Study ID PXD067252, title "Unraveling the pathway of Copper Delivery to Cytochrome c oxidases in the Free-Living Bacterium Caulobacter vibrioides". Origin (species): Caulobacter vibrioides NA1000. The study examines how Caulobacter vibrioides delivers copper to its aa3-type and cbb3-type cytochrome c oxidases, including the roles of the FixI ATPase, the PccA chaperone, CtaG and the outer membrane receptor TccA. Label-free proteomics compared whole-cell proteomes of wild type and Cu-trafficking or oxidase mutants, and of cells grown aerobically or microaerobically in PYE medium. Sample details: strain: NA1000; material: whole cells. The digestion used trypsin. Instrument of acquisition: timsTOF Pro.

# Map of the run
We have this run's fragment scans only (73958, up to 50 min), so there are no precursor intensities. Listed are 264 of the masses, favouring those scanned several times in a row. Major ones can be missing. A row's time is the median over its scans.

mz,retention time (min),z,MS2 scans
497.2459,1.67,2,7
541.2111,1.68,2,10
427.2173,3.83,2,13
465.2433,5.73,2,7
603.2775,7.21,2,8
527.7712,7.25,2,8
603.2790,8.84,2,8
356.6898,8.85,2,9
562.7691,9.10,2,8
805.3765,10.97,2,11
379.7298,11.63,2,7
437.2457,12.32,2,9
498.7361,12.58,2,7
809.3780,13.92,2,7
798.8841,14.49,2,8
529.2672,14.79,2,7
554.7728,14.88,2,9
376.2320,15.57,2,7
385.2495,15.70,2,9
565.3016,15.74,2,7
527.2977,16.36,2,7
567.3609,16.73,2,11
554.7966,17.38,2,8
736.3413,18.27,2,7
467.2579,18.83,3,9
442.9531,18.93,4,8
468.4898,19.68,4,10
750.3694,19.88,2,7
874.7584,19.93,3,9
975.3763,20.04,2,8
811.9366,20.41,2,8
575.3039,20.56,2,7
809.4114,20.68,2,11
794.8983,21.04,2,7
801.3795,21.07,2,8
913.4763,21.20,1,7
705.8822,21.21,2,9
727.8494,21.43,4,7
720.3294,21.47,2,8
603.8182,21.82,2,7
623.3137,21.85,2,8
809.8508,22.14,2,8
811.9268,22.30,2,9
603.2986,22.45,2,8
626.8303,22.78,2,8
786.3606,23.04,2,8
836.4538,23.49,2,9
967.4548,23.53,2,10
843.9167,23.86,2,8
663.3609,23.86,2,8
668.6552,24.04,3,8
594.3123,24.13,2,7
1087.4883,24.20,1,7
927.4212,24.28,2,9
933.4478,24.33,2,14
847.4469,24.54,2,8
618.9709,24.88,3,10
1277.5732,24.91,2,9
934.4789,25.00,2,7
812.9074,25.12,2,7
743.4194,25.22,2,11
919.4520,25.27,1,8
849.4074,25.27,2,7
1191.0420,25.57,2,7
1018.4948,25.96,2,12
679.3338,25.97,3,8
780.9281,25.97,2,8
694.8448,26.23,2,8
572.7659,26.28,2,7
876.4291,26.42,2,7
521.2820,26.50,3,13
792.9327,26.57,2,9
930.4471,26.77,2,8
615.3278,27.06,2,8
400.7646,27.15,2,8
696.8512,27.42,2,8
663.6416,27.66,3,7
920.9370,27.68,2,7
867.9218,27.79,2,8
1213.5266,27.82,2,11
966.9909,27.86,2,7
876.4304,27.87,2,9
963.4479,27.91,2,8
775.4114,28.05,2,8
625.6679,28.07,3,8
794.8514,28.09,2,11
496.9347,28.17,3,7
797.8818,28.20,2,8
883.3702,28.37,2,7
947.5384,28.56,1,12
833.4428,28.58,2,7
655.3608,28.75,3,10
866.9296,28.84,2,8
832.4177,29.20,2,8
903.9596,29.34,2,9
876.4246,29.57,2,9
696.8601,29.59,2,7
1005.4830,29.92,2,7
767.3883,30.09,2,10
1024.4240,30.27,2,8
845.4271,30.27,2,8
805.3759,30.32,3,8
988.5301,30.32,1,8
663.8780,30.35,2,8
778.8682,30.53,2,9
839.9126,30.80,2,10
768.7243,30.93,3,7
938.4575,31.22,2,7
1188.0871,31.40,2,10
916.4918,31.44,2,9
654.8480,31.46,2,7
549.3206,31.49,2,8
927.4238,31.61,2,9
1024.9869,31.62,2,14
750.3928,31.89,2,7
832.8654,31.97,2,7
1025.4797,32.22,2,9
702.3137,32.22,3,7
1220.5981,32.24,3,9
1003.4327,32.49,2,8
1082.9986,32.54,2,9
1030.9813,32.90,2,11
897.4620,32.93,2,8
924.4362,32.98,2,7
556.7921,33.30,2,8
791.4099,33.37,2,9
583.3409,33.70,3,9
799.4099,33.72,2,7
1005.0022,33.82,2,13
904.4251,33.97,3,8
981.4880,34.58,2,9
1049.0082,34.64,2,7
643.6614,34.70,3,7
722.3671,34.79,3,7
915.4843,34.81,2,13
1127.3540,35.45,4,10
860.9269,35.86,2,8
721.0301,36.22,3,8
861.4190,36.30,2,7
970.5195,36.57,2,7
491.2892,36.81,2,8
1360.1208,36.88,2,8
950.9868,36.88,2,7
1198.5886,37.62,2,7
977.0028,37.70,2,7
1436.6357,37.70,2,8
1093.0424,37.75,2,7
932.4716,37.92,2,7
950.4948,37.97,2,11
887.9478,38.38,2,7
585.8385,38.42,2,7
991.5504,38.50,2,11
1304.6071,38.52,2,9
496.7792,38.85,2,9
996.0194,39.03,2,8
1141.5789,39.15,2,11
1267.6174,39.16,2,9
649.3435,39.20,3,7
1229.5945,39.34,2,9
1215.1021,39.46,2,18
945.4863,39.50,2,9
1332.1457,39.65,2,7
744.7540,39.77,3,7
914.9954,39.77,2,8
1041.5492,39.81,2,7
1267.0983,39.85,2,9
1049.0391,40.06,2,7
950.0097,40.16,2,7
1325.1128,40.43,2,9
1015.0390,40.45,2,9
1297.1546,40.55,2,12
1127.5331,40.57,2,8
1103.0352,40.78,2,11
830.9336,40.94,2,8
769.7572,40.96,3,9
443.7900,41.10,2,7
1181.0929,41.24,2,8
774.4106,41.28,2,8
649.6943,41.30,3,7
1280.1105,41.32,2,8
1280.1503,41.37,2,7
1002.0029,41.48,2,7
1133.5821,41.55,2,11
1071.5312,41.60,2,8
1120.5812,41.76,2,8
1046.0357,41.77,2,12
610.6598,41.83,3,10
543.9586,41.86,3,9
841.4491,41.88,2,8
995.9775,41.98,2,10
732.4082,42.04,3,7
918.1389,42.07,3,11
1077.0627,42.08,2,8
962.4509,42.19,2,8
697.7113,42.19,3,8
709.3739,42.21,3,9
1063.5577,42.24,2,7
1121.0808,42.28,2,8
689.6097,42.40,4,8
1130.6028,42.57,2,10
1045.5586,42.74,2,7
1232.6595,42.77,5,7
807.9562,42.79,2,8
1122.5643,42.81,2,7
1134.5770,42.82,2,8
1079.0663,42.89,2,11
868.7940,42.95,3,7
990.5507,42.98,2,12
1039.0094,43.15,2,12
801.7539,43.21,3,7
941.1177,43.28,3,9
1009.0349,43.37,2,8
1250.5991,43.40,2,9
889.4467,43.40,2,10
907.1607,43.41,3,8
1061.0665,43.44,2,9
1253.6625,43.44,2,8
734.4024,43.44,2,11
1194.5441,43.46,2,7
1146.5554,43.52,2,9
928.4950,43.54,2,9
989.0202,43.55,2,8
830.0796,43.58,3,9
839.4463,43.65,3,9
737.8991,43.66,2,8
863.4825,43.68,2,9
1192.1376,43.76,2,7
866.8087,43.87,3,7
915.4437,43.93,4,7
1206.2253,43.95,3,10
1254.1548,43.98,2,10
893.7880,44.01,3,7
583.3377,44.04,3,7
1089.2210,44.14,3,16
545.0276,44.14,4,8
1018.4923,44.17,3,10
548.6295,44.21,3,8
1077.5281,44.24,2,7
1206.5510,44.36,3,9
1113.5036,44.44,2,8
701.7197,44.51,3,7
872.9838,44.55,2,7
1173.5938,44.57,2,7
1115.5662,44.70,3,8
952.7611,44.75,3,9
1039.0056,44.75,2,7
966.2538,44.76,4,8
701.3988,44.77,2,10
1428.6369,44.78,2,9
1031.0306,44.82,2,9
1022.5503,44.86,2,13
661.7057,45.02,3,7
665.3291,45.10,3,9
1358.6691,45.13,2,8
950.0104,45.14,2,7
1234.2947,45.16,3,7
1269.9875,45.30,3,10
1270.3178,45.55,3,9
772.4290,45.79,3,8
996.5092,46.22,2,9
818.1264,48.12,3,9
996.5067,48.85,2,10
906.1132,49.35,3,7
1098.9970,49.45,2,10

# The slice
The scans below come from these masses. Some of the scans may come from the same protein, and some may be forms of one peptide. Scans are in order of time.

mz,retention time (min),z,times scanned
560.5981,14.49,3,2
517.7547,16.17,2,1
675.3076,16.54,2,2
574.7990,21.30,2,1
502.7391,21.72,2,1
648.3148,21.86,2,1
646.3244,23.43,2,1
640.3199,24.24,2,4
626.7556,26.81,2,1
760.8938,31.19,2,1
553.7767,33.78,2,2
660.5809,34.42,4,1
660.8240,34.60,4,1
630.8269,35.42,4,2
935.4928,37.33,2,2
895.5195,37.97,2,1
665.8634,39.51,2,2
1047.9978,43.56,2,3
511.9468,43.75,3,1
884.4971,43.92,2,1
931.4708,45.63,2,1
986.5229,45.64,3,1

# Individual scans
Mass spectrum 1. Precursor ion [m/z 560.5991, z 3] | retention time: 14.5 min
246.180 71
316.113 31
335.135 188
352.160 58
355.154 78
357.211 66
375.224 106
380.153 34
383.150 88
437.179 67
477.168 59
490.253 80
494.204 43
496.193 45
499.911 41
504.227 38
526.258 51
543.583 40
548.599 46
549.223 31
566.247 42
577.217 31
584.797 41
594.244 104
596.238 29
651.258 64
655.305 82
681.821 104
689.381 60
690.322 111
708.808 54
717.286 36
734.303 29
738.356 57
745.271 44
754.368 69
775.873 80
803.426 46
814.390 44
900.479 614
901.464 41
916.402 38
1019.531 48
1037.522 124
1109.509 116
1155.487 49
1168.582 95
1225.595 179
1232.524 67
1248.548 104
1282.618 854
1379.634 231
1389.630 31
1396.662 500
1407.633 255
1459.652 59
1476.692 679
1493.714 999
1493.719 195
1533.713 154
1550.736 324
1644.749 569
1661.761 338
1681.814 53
Fragment matches: 246.180 [y2], 316.113 [internal ADE], 357.211 [y3-H2O], 375.224 [y3], 380.153 [b4-H2O], 383.150 [internal GGMH], 437.179 [b5-H2O], 490.253 [y4], 494.204 [b6-H2O], 526.258 [internal PNKAD], 584.797 [y10(2+)], 594.244 [internal PNGGMH], 655.305 [internal PNKADE], 689.381 [y6], 690.322 [y13-NH3(2+)], 708.808 [b14-H2O(2+)], 738.356 [y14-H2O(2+)], 775.873 [y15(2+)], 803.426 [y7], 900.479 [y8], 1019.531 [y9-H2O], 1168.582 [y10], 1225.595 [y11], 1282.618 [y12], 1379.634 [y13-NH3], 1396.662 [y13], 1476.692 [y14-NH3], 1493.714 [y14], 1533.713 [y15-NH3], 1550.736 [y15]
Sequences that fit: {"EGPNGGMHPNKADEVK": 0.99}
Protein: Peptidyl-prolyl cis-trans isomerase (CC_3636, Q9A2C9)

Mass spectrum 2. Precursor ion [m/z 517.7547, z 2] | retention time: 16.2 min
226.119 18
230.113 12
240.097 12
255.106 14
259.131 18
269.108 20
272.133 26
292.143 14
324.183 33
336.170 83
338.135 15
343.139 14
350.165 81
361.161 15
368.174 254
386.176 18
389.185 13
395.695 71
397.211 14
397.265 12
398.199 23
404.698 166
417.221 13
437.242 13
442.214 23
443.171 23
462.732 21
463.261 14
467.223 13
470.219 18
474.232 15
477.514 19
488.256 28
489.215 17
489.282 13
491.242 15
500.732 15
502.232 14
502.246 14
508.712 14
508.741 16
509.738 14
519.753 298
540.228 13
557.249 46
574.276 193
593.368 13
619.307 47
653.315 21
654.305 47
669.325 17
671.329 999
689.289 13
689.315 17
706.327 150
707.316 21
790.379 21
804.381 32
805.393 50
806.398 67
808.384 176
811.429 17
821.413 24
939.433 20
Fragment matches: 230.113 [b2], 389.185 [internal VSMA], 398.199 [b4-H2O], 417.221 [y4], 488.256 [y5], 508.741 [p-H2O(2+)], 619.307 [y6], 706.327 [y7], 805.393 [y8]
Sequences that fit: {"TQVSMAANGR": 0.99}
Protein: TonB-dependent outer membrane receptor (CCNA_02106, A0A0H3C874)

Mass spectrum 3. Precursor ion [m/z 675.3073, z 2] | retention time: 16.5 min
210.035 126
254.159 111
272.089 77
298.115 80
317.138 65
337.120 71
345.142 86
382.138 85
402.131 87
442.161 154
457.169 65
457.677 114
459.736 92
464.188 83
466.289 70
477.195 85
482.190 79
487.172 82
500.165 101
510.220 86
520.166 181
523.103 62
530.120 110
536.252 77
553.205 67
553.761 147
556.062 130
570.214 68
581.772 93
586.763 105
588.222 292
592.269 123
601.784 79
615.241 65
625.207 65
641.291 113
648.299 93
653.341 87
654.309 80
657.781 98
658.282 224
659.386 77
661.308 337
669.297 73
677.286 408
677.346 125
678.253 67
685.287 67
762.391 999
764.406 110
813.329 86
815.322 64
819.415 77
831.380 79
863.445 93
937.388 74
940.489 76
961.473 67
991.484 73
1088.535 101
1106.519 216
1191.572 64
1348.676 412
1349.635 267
Fragment matches: 487.172 [b5], 553.761 [y10(2+)], 570.214 [b6-H2O], 588.222 [b6], 648.299 [y5-NH3], 685.287 [b7], 762.391 [y6], 813.329 [b8], 863.445 [y7], 991.484 [y9], 1106.519 [y10]
Sequences that fit: {"DQN(+0.98)GATPQAYQR": 0.98}
Protein: TonB-dependent outer membrane receptor (CCNA_02106, A0A0H3C874)

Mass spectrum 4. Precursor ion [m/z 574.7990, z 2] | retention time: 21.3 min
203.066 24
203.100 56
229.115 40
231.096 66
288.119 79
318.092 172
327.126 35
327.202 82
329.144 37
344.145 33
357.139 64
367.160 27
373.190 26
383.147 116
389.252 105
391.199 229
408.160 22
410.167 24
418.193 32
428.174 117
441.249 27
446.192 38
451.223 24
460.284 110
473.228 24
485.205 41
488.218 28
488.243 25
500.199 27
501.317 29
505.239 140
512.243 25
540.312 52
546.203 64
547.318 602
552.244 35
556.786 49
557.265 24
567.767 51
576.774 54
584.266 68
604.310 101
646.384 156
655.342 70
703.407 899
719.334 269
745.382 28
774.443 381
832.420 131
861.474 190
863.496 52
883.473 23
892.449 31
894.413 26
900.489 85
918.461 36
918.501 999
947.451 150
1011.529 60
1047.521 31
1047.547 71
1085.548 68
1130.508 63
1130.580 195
Fragment matches: 203.100 [a2], 231.096 [b2], 288.119 [b3], 357.139 [b4-H2O], 389.252 [y3], 418.193 [a5], 428.174 [b5-H2O], 446.192 [b5], 460.284 [y4], 485.205 [b6-H2O], 547.318 [y5], 584.266 [b7-H2O], 646.384 [y6], 703.407 [y7], 774.443 [y8], 861.474 [y9], 900.489 [y10-H2O], 918.501 [y10], 1047.547 [y11]
Sequences that fit: {"TEGSAGVSATLR": 0.99}
Protein: Conserved transmembrane protein (CCNA_02679, A0A0H3CCQ7)
Probable co-eluting peptide: SDDLDVNPM(+15.99)K, 2+, precursor 575.26. Ions: 203.066 [b2], 318.092 [b3], 391.199 [y3], 505.239 [y4], 546.203 [b5], 604.310 [y5], 719.334 [y6], 832.420 [y7], 947.451 [y8]

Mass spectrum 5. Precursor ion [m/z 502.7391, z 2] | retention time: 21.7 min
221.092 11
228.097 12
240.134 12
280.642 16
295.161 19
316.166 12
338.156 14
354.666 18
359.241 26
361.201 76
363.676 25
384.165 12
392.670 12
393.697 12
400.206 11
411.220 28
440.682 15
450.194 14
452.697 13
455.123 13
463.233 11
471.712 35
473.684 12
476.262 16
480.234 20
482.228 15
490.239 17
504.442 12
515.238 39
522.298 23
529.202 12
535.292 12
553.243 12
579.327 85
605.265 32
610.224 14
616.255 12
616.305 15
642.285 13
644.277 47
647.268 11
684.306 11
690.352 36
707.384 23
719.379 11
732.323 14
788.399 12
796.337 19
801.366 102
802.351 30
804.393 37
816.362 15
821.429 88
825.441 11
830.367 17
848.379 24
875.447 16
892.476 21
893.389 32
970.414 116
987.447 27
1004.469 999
Fragment matches: 361.201 [y2], 400.206 [b3], 490.239 [y3], 515.238 [b4], 605.265 [y4], 644.277 [b5], 801.366 [y6-NH3], 830.367 [b6], 1004.469 [p]
Sequences that fit: {"WGRDEWR": 0.90}
Protein: Conserved transmembrane protein (CCNA_02679, A0A0H3CCQ7)

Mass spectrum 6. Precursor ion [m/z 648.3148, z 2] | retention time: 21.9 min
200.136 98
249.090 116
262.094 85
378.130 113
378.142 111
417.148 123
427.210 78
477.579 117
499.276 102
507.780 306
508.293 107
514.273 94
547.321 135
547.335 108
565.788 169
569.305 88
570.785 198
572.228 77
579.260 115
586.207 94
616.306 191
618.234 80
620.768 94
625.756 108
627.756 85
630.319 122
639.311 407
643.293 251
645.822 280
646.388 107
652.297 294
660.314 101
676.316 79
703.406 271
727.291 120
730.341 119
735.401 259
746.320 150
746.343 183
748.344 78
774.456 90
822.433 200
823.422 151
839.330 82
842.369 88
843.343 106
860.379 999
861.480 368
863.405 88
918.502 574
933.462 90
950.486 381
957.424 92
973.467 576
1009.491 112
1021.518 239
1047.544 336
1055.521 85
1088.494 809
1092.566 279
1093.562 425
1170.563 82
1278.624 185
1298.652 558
Compared with scan 4, the neutral mass is about 147.03 Da heavier. Shared peaks include scan 4's y5, y6, y7, y9, y10 and y11. Shifted by that mass: that scan's b2 to 378.130 (b3 here).
Fragment matches: 249.090 [b2], 378.130 [b3], 417.148 [b4-H2O], 547.321 [y5], 639.311 [p-H2O(2+)], 646.388 [y6], 703.406 [y7], 861.480 [y9], 918.502 [y10], 1047.544 [y11]
Sequences that fit: {"M(+15.99)TEGSAGVSATLR": 0.99}
Protein: Conserved transmembrane protein (CCNA_02679, A0A0H3CCQ7)

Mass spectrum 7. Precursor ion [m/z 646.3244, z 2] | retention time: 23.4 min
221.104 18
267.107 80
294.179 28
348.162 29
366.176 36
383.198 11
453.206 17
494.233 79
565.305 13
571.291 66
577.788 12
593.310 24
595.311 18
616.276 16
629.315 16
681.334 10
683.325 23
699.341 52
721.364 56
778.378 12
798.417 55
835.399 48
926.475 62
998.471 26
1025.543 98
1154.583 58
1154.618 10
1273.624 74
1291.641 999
Fragment matches: 267.107 [b2], 294.179 [y2], 348.162 [b3-H2O], 366.176 [b3], 494.233 [b4], 565.305 [a5], 571.291 [y5], 577.788 [y10(2+)], 593.310 [b5], 699.341 [y6], 721.364 [b6], 778.378 [b7], 798.417 [y7], 835.399 [b8], 926.475 [y8], 998.471 [b9], 1025.543 [y9], 1154.583 [y10], 1291.641 [p]
Sequences that fit: {"HEVQVQGGYFK": 0.99}
Protein: TonB-dependent outer membrane receptor (CCNA_02106, A0A0H3C874)

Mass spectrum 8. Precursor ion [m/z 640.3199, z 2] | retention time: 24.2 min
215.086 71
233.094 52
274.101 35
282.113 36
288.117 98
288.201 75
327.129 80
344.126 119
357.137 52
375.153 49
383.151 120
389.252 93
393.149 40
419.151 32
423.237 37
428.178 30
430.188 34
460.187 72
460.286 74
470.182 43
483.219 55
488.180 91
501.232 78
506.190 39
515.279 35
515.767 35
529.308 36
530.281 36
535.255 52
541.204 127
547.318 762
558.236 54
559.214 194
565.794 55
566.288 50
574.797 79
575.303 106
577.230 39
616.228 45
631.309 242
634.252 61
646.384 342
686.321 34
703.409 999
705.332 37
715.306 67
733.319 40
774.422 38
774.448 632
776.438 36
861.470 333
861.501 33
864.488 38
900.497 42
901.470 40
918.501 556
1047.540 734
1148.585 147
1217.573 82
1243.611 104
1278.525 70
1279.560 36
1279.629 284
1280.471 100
Compared with scan 6, this peptide measures about 15.99 Da lighter. The peaks in common include scan 6's y5, y6, y7, y9, y10 and y11. Shifted by that mass: scan 6's b2 to 233.094.
Fragment matches: 215.086 [b2-H2O], 233.094 [b2], 274.101 [internal EGS], 288.117 [internal TEG], 288.201 [y2], 344.126 [b3-H2O], 375.153 [internal TEGS], 389.252 [y3], 419.151 [b4], 460.286 [y4], 488.180 [b5-H2O], 506.190 [b5], 515.279 [y11-H2O(2+)], 515.767 [y11-NH3(2+)], 529.308 [y5-H2O], 547.318 [y5], 559.214 [b6-H2O], 565.794 [y12-H2O(2+)], 566.288 [y12-NH3(2+)], 574.797 [y12(2+)], 575.303 [y12(2+) 13C], 577.230 [b6], 616.228 [b7-H2O], 631.309 [p-H2O(2+)], 634.252 [b7], 646.384 [y6], 703.409 [y7], 715.306 [b8-H2O], 733.319 [b8], 774.448 [y8], 861.470 [y9], 900.497 [y10-H2O], 901.470 [y10-NH3], 918.501 [y10], 1047.540 [y11], 1148.585 [y12], 1279.629 [p]
Sequences that fit: {"MTEGSAGVSATLR": 0.99}
Protein: Conserved transmembrane protein (CCNA_02679, A0A0H3CCQ7)

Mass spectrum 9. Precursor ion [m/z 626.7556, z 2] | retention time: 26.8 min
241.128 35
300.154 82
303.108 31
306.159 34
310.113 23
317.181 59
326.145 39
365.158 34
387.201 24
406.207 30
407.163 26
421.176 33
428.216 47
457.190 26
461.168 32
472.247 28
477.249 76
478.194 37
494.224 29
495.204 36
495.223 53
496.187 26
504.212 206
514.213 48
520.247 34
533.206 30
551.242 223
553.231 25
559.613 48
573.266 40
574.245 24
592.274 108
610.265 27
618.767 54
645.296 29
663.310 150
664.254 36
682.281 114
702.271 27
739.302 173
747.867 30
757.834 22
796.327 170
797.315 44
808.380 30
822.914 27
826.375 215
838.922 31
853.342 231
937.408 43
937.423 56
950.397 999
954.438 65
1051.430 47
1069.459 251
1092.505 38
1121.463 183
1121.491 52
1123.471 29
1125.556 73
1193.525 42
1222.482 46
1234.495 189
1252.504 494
Fragment matches: 303.108 [b4], 306.159 [y2], 457.190 [b6], 494.224 [y4], 504.212 [y11(2+)], 514.213 [b7], 551.242 [y5], 682.281 [y6], 702.271 [b9], 739.302 [y7], 796.327 [y8], 853.342 [y9], 950.397 [y10], 1121.463 [y13], 1252.504 [p]
Sequences that fit: {"MGGGPGGGMGGMMR": 0.99}
Protein: TonB-dependent outer membrane receptor (CCNA_02106, A0A0H3C874)
Probable co-eluting peptide: ALDQYADAMQK, 2+, precursor 627.30. Ions: 300.154 [b3], 428.216 [b4], 477.249 [y4], 592.274 [y5], 663.310 [y6], 826.375 [y7], 954.438 [y8], 1069.459 [y9]

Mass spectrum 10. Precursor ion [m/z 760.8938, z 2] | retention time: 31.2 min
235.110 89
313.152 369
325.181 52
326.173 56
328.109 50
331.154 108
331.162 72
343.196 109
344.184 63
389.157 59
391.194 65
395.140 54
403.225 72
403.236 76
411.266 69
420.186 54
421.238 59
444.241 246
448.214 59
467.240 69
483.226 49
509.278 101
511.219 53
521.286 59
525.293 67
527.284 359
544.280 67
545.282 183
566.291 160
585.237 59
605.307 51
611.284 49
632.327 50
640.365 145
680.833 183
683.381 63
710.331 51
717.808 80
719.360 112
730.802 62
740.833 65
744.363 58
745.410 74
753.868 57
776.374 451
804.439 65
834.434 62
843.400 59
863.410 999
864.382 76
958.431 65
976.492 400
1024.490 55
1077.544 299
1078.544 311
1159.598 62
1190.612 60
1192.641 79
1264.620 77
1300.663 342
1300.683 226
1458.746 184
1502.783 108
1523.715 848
Fragment matches: 313.152 [b3-H2O], 331.162 [b3], 343.196 [internal TQL], 444.241 [b4], 527.284 [b5-H2O], 545.282 [b5], 605.307 [y5], 640.365 [b6-H2O], 719.360 [y6], 745.410 [b7], 776.374 [y7], 863.410 [y8], 976.492 [y9], 1077.544 [y10], 1078.544 [y10 13C], 1190.612 [y11], 1300.683 [y12-H2O]
Sequences that fit: {"TTQLTISGNLEDTK": 0.99}
Protein: TonB-dependent outer membrane receptor (CCNA_02106, A0A0H3C874)

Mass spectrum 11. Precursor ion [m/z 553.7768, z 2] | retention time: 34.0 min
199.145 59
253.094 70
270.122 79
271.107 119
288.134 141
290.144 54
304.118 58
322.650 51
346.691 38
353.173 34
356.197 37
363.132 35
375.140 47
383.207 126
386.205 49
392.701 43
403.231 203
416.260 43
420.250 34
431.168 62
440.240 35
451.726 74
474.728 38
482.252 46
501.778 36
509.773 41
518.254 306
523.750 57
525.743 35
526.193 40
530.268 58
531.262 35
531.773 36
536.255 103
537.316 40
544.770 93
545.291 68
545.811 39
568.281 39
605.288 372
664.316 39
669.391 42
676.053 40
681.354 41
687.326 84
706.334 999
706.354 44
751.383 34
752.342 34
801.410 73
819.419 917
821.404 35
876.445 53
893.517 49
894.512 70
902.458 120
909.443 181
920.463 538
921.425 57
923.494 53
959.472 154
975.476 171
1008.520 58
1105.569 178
Fragment matches: 270.122 [b2-H2O], 288.134 [b2], 290.144 [y2], 383.207 [b3-H2O], 386.205 [y3-NH3], 403.231 [y3], 451.726 [y8-H2O(2+)], 518.254 [y4], 544.770 [p-H2O(2+)], 605.288 [y5], 706.334 [y6], 801.410 [y7-H2O], 819.419 [y7], 902.458 [y8-H2O], 920.463 [y8]
Sequences that fit: {"WTLTSDIDR": 0.99}
Protein: TonB-dependent outer membrane receptor (CCNA_02106, A0A0H3C874)

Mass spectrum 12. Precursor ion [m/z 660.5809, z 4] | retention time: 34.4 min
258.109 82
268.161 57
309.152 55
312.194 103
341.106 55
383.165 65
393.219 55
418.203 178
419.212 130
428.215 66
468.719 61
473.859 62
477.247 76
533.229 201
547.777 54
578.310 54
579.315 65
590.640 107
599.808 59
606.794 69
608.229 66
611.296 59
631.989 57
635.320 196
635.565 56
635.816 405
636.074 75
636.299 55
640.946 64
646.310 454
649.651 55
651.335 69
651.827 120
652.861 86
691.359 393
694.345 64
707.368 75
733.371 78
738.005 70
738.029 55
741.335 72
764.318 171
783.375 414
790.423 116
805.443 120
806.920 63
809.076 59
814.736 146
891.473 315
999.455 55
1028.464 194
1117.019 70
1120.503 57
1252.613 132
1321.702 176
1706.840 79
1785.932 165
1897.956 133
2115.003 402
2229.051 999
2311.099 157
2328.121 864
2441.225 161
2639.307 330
Fragment matches: 312.194 [b3], 383.165 [internal SSAH], 418.203 [y3], 533.229 [y4], 635.320 [y23(4+)], 646.310 [y5], 733.371 [y14(2+)], 783.375 [y6], 1028.464 [y9], 1897.956 [y17], 2115.003 [y19], 2229.051 [y20], 2311.099 [y21-NH3], 2328.121 [y21], 2441.225 [y22], 2639.307 [p]
Sequences that fit: {"TPIVNGC(+57.02)EFRPGLAVSSAHIDNER": 0.90}
Protein: LacI-family transcriptional regulator (CCNA_01699, A0A0H3CA26)

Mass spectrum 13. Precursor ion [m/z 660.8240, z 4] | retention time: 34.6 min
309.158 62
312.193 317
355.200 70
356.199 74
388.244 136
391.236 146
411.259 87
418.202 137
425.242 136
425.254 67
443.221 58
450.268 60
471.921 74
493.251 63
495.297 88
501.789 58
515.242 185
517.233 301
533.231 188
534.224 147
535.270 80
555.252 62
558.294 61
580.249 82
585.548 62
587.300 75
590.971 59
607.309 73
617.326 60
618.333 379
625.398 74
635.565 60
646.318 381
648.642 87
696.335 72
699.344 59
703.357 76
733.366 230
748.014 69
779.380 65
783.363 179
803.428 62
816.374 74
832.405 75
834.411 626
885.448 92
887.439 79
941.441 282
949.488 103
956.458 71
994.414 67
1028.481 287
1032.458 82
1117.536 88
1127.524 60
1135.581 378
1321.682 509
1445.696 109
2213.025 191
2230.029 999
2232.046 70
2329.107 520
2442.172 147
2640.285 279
Against scan 12, this peptide measures about 0.97 Da heavier. The peaks in common include scan 12's b3, y3, y4, y5, y6, y9 and y14(2+). Moved by the same mass, divided by the ion's charge: that scan's y20 to 2230.029, y21 to 2329.107, y22 to 2442.172, y23(4+) to 635.565.
Fragment matches: 312.193 [b3], 411.259 [b4], 418.202 [y3], 425.242 [internal PIVN(+0.98)], 533.231 [y4], 635.565 [y23(4+)], 646.318 [y5], 703.357 [b20(3+)], 733.366 [y14(2+)], 783.363 [y6], 941.441 [y8], 949.488 [y17(2+)], 1028.481 [y9], 1127.524 [y10], 2213.025 [y20-NH3], 2230.029 [y20], 2329.107 [y21], 2442.172 [y22], 2640.285 [p]
Sequences that fit: {"TPIVN(+0.98)GC(+57.02)EFRPGLAVSSAHIDNER": 0.90}
Protein: LacI-family transcriptional regulator (CCNA_01699, A0A0H3CA26)

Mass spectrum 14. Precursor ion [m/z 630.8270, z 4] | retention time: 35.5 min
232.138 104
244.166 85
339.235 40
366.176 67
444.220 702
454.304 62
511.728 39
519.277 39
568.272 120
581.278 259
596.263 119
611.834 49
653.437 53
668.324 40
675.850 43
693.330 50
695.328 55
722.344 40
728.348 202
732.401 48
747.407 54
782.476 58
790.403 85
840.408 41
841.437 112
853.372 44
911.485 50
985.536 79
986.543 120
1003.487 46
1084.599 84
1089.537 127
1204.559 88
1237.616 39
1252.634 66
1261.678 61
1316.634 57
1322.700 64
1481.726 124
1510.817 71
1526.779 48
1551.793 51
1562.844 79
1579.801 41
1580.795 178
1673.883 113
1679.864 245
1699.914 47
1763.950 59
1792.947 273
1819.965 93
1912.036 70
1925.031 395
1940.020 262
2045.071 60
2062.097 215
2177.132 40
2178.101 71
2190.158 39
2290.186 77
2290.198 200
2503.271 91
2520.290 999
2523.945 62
Fragment matches: 232.138 [y2], 366.176 [internal LDH], 444.220 [y4], 519.277 [internal PQHR], 568.272 [a5], 581.278 [y5], 596.263 [b5], 693.330 [b6], 728.348 [y6], 841.437 [y7], 1481.726 [b13], 1562.844 [y14], 1580.795 [b14], 1679.864 [b15], 1699.914 [y15], 1792.947 [b16], 1925.031 [y17], 1940.020 [b17], 2045.071 [y18-NH3], 2062.097 [y18], 2177.132 [y19], 2290.198 [y20], 2520.290 [p]
Sequences that fit: {"TELDHPQHRPNVGVVLFHPDGR": 0.99}
Protein: RNA pyrophosphohydrolase (rppH, B8H5H3)

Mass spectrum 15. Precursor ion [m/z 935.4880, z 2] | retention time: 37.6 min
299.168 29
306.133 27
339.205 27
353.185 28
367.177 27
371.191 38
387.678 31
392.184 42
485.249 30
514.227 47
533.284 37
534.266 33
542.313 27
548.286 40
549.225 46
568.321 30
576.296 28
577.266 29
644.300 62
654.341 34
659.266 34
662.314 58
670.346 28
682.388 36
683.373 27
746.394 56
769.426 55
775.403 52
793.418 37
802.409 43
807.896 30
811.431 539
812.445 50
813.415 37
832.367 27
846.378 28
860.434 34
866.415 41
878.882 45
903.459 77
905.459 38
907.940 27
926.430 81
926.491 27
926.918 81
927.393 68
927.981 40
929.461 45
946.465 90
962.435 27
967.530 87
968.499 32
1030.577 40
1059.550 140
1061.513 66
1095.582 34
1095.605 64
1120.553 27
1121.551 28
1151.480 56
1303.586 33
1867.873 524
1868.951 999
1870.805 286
Fragment matches: 353.185 [internal QEI-H2O], 371.191 [internal QEI], 548.286 [y10(2+)], 644.300 [b6-H2O], 662.314 [b6], 775.403 [b7], 793.418 [y7-H2O], 811.431 [y7], 903.459 [b8], 926.491 [p-H2O(2+)], 967.530 [y9], 1059.550 [b10], 1095.582 [y10]
Sequences that fit: {"ISGFQEIQGVPPEAIER": 0.90}
Protein: TonB-dependent outer membrane receptor (CCNA_02106, A0A0H3C874)

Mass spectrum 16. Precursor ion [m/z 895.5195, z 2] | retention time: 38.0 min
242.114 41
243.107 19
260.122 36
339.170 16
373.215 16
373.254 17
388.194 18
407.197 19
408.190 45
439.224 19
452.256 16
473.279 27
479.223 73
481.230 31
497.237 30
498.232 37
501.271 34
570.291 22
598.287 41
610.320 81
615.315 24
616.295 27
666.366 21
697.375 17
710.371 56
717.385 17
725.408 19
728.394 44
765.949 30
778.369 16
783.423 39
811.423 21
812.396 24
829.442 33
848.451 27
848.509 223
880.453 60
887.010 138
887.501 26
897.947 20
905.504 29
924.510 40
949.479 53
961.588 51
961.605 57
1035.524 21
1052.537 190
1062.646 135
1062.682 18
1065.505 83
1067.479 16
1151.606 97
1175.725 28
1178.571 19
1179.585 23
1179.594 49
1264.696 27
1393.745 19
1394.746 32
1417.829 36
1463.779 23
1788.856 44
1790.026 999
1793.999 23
Fragment matches: 242.114 [b3-H2O], 260.122 [b3], 373.215 [b4], 373.254 [y3], 501.271 [b5], 598.287 [b6-NH3], 615.315 [b6], 710.371 [b7-H2O], 728.394 [b7], 765.949 [y13(2+)], 811.423 [b8-H2O], 829.442 [b8], 848.509 [y7], 887.010 [p-NH3(2+)], 924.510 [b9-H2O], 961.588 [y8], 1062.646 [y9], 1175.725 [y10], 1417.829 [y12], 1790.026 [p]
Sequences that fit: {"STALQNITLPHQLVVR": 0.99}
Protein: LacI-family transcriptional regulator (CCNA_01699, A0A0H3CA26)

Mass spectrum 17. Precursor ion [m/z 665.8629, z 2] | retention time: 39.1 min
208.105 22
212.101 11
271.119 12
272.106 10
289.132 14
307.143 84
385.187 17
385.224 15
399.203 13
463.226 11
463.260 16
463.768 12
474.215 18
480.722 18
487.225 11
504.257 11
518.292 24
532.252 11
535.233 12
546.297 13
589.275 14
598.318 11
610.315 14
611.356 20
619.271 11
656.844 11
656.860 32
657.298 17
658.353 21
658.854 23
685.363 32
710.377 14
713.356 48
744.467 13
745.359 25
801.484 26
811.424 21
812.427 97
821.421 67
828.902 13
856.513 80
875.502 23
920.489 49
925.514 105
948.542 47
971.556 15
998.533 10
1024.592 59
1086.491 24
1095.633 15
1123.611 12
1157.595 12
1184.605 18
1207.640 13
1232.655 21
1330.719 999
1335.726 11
Fragment matches: 208.105 [b2-H2O], 289.132 [y2-H2O], 307.143 [y2], 385.187 [internal PT(-18.01)FG], 656.860 [p-H2O(2+)], 685.363 [a7], 713.356 [b7], 812.427 [b8], 875.502 [y8], 925.514 [b9], 1024.592 [b10], 1184.605 [b11], 1330.719 [p]
Sequences that fit: {"QPT(-18.01)FGSLVLVC(+57.02)K": 0.45, "none of these": 0.55}
Protein: Histidine triad (HIT) hydrolase (CCNA_01215, A0A0H3C7E5), if the peptide is right

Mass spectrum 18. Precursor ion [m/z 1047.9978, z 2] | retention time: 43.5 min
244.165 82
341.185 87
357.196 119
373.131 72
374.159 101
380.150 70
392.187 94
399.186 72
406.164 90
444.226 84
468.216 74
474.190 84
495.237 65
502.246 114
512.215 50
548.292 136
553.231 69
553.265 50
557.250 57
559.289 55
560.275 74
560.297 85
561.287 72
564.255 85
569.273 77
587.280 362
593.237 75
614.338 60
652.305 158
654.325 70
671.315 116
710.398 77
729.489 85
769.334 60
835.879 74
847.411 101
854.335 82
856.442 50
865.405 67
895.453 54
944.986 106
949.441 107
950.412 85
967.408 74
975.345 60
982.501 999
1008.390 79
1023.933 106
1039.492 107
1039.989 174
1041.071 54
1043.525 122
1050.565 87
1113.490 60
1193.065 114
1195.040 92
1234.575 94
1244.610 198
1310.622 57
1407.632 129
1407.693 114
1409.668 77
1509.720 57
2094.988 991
Fragment matches: 244.165 [y2], 341.185 [y3-NH3], 474.190 [b4], 559.289 [a5], 569.273 [b5-H2O], 587.280 [b5], 982.501 [y9], 1039.492 [p-NH3(2+)], 1039.989 [p-NH3(2+) 13C], 1113.490 [b9], 1244.610 [y11], 2094.988 [p]
Sequences that fit: {"TEGWITYDFPPEVMANPK": 0.90}
Protein: RNA pyrophosphohydrolase (rppH, B8H5H3)

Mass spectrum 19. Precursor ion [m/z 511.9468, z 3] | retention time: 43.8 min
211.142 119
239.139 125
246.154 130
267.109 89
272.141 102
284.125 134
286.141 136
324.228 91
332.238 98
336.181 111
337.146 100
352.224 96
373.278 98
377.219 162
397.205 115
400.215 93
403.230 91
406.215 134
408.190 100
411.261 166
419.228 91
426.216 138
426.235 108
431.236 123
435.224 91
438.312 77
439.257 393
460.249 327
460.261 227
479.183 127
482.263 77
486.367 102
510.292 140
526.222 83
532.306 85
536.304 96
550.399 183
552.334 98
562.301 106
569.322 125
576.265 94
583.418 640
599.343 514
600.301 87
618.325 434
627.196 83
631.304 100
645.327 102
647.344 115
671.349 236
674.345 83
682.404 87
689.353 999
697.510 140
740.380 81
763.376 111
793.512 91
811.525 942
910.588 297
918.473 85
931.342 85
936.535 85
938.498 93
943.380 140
Fragment matches: 286.141 [internal GLD], 336.181 [y7-H2O(2+)], 403.230 [y3], 460.249 [y4], 510.292 [b5-H2O], 599.343 [b6], 600.301 [y6-H2O], 618.325 [y6], 645.327 [y13-H2O(2+)], 671.349 [y7-H2O], 689.353 [y7], 918.473 [y9-NH3]
Sequences that fit: {"IIDVSAFVAGTGLDR": 0.90}
Protein: CheE protein (cheE, A0A0H3C6W4)

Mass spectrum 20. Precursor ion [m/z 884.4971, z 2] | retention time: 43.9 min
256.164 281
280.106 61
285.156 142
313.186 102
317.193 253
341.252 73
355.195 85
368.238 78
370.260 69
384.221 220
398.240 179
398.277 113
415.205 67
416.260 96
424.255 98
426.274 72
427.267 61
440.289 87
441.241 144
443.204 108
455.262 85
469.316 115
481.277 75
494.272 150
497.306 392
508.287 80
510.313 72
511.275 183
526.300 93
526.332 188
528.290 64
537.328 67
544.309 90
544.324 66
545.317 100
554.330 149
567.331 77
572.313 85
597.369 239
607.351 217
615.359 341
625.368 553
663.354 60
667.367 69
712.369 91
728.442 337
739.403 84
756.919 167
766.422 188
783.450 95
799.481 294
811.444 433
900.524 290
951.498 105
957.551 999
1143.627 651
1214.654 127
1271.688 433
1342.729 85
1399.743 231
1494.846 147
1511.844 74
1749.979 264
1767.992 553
Fragment matches: 256.164 [b3], 313.186 [internal LAQ], 317.193 [y3], 384.221 [internal ALAQ], 398.277 [a5], 416.260 [y4], 426.274 [b5], 469.316 [a6], 497.306 [b6], 526.332 [a7], 544.324 [y5], 554.330 [b7], 572.313 [y11(2+)], 597.369 [a8], 607.351 [b8-H2O], 615.359 [y6], 625.368 [b8], 663.354 [y14-NH3(2+)], 728.442 [y7], 756.919 [y16(2+)], 783.450 [a9], 799.481 [y8], 811.444 [b9], 900.524 [y9], 951.498 [b11-H2O], 957.551 [y10], 1143.627 [y11], 1214.654 [y12], 1271.688 [y13], 1342.729 [y14], 1399.743 [y15], 1767.992 [p]
Sequences that fit: {"VGVIGAGAWGTALAQVAAR": 0.99}
Protein: Glycerol-3-phosphate dehydrogenase [NAD(P)+] (gpsA, P58141)

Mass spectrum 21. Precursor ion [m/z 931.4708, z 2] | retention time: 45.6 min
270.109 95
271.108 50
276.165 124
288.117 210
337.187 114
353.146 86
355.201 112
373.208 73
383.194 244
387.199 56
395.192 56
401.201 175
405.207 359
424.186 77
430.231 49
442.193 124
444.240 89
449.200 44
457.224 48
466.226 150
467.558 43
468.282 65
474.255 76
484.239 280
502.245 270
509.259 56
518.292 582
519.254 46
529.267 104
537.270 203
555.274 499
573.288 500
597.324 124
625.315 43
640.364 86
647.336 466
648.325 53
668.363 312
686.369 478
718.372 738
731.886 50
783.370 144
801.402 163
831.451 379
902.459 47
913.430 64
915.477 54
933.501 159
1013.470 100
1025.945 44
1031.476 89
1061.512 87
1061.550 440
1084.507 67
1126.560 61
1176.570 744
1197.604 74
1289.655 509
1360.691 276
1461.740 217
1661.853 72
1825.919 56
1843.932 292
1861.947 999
Fragment matches: 270.109 [b3-H2O], 276.165 [y2], 288.117 [b3], 373.208 [a4], 383.194 [b4-H2O], 387.199 [y3-H2O], 401.201 [b4], 405.207 [y3], 474.255 [a5], 484.239 [b5-H2O], 502.245 [b5], 518.292 [y4], 555.274 [b6-H2O], 573.288 [b6], 647.336 [y5], 668.363 [b7-H2O], 686.369 [b7], 718.372 [y6], 801.402 [b8], 831.451 [y7], 915.477 [y8-NH3], 1013.470 [b10-H2O], 1031.476 [b10], 1061.550 [y9], 1126.560 [b11-H2O], 1176.570 [y10], 1197.604 [b12-H2O], 1289.655 [y11], 1360.691 [y12], 1461.740 [y13], 1661.853 [y15]
Sequences that fit: {"EASLTALDETLAEIETR": 0.99}
Protein: CheE protein (cheE, A0A0H3C6W4)

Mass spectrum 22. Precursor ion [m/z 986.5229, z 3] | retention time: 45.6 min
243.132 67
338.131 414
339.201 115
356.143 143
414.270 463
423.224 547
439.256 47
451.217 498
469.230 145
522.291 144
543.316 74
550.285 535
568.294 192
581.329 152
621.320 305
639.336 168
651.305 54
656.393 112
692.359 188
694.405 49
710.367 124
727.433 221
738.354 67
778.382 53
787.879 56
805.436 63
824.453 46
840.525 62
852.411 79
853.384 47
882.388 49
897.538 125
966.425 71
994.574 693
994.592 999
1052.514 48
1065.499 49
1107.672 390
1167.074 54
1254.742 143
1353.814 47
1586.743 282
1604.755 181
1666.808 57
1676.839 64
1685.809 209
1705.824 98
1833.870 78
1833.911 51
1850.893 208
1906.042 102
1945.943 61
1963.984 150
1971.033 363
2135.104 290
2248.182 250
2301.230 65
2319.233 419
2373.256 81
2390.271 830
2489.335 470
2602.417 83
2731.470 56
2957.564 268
Fragment matches: 243.132 [internal EI], 338.131 [b3-H2O], 339.201 [internal PGIA], 356.143 [b3], 414.270 [y4], 439.256 [internal PEIV], 451.217 [b4-H2O], 469.230 [b4], 543.316 [y5], 550.285 [b5-H2O], 568.294 [b5], 581.329 [internal PEIVAA], 621.320 [b6-H2O], 639.336 [b6], 656.393 [y6], 692.359 [b7-H2O], 710.367 [b7], 727.433 [y7], 805.436 [b8-H2O], 840.525 [y8], 852.411 [b16(2+)], 897.538 [y9], 994.592 [y10], 1052.514 [b10], 1107.672 [y11], 1254.742 [y12], 1353.814 [y13], 1586.743 [b15-H2O], 1604.755 [b15], 1685.809 [b16-H2O], 1833.870 [b17-NH3], 1850.893 [b17], 1906.042 [y18], 1945.943 [b18-H2O], 1963.984 [b18], 2135.104 [y20], 2248.182 [y21], 2301.230 [y22-H2O], 2319.233 [y22], 2373.256 [y23-NH3], 2390.271 [y23], 2489.335 [y24], 2602.417 [y25], 2731.470 [y26], 2957.564 [p]
Sequences that fit: {"EPEIVAAINDTHENAVFLPGIALEPGIK": 0.99}
Protein: Glycerol-3-phosphate dehydrogenase [NAD(P)+] (gpsA, P58141)

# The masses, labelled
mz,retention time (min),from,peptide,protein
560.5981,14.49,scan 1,EGPNGGMHPNKADEVK,Peptidyl-prolyl cis-trans isomerase (Q9A2C9)
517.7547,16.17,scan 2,TQVSMAANGR,TonB-dependent outer membrane receptor (A0A0H3C874)
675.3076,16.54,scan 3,DQN(+0.98)GATPQAYQR,TonB-dependent outer membrane receptor (A0A0H3C874)
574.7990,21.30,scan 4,TEGSAGVSATLR,Conserved transmembrane protein (A0A0H3CCQ7)
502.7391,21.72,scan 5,WGRDEWR,Conserved transmembrane protein (A0A0H3CCQ7)
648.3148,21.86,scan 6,M(+15.99)TEGSAGVSATLR,Conserved transmembrane protein (A0A0H3CCQ7)
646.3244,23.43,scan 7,HEVQVQGGYFK,TonB-dependent outer membrane receptor (A0A0H3C874)
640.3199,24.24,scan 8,MTEGSAGVSATLR,Conserved transmembrane protein (A0A0H3CCQ7)
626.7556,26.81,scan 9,MGGGPGGGMGGMMR,TonB-dependent outer membrane receptor (A0A0H3C874)
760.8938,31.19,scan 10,TTQLTISGNLEDTK,TonB-dependent outer membrane receptor (A0A0H3C874)
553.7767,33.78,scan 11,WTLTSDIDR,TonB-dependent outer membrane receptor (A0A0H3C874)
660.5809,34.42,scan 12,TPIVNGC(+57.02)EFRPGLAVSSAHIDNER,LacI-family transcriptional regulator (A0A0H3CA26)
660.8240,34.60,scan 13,TPIVN(+0.98)GC(+57.02)EFRPGLAVSSAHIDNER,LacI-family transcriptional regulator (A0A0H3CA26)
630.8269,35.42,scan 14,TELDHPQHRPNVGVVLFHPDGR,rppH
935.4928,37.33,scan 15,ISGFQEIQGVPPEAIER,TonB-dependent outer membrane receptor (A0A0H3C874)
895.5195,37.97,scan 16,STALQNITLPHQLVVR,LacI-family transcriptional regulator (A0A0H3CA26)
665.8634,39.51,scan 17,QPT(-18.01)FGSLVLVC(+57.02)K (only a guess),"Histidine triad (HIT) hydrolase (A0A0H3C7E5), if the peptide is right"
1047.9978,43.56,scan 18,TEGWITYDFPPEVMANPK,rppH
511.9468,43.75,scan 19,IIDVSAFVAGTGLDR,cheE
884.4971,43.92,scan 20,VGVIGAGAWGTALAQVAAR,gpsA
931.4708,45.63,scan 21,EASLTALDETLAEIETR,cheE
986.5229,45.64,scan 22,EPEIVAAINDTHENAVFLPGIALEPGIK,gpsA

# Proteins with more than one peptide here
- Scans 2, 3, 7, 9, 10, 11 and 15: 7 peptides of TonB-dependent outer membrane receptor (CCNA_02106, A0A0H3C874). These scans cover residues 120-136, 311-324, 372-381, 387-395, 719-732, 801-811 and 890-901 of its 919 residues.
- Scans 4, 5, 6 and 8: 3 peptides of Conserved transmembrane protein (CCNA_02679, A0A0H3CCQ7). These scans cover residues 1-13 and 79-85 of its 250 residues.
- Scans 12, 13 and 16: 2 peptides of LacI-family transcriptional regulator (CCNA_01699, A0A0H3CA26). These scans cover residues 141-164 and 312-327 of its 335 residues.
- Scans 14 and 18: 2 peptides of RNA pyrophosphohydrolase (rppH, B8H5H3). These scans cover residues 2-23 and 74-91 of its 172 residues.
- Scans 19 and 21: 2 peptides of CheE protein (cheE, A0A0H3C6W4). These scans cover residues 40-56 and 79-93 of its 156 residues.
- Scans 20 and 22: 2 peptides of Glycerol-3-phosphate dehydrogenase [NAD(P)+] (gpsA, P58141). These scans cover residues 6-24 and 35-62 of its 331 residues.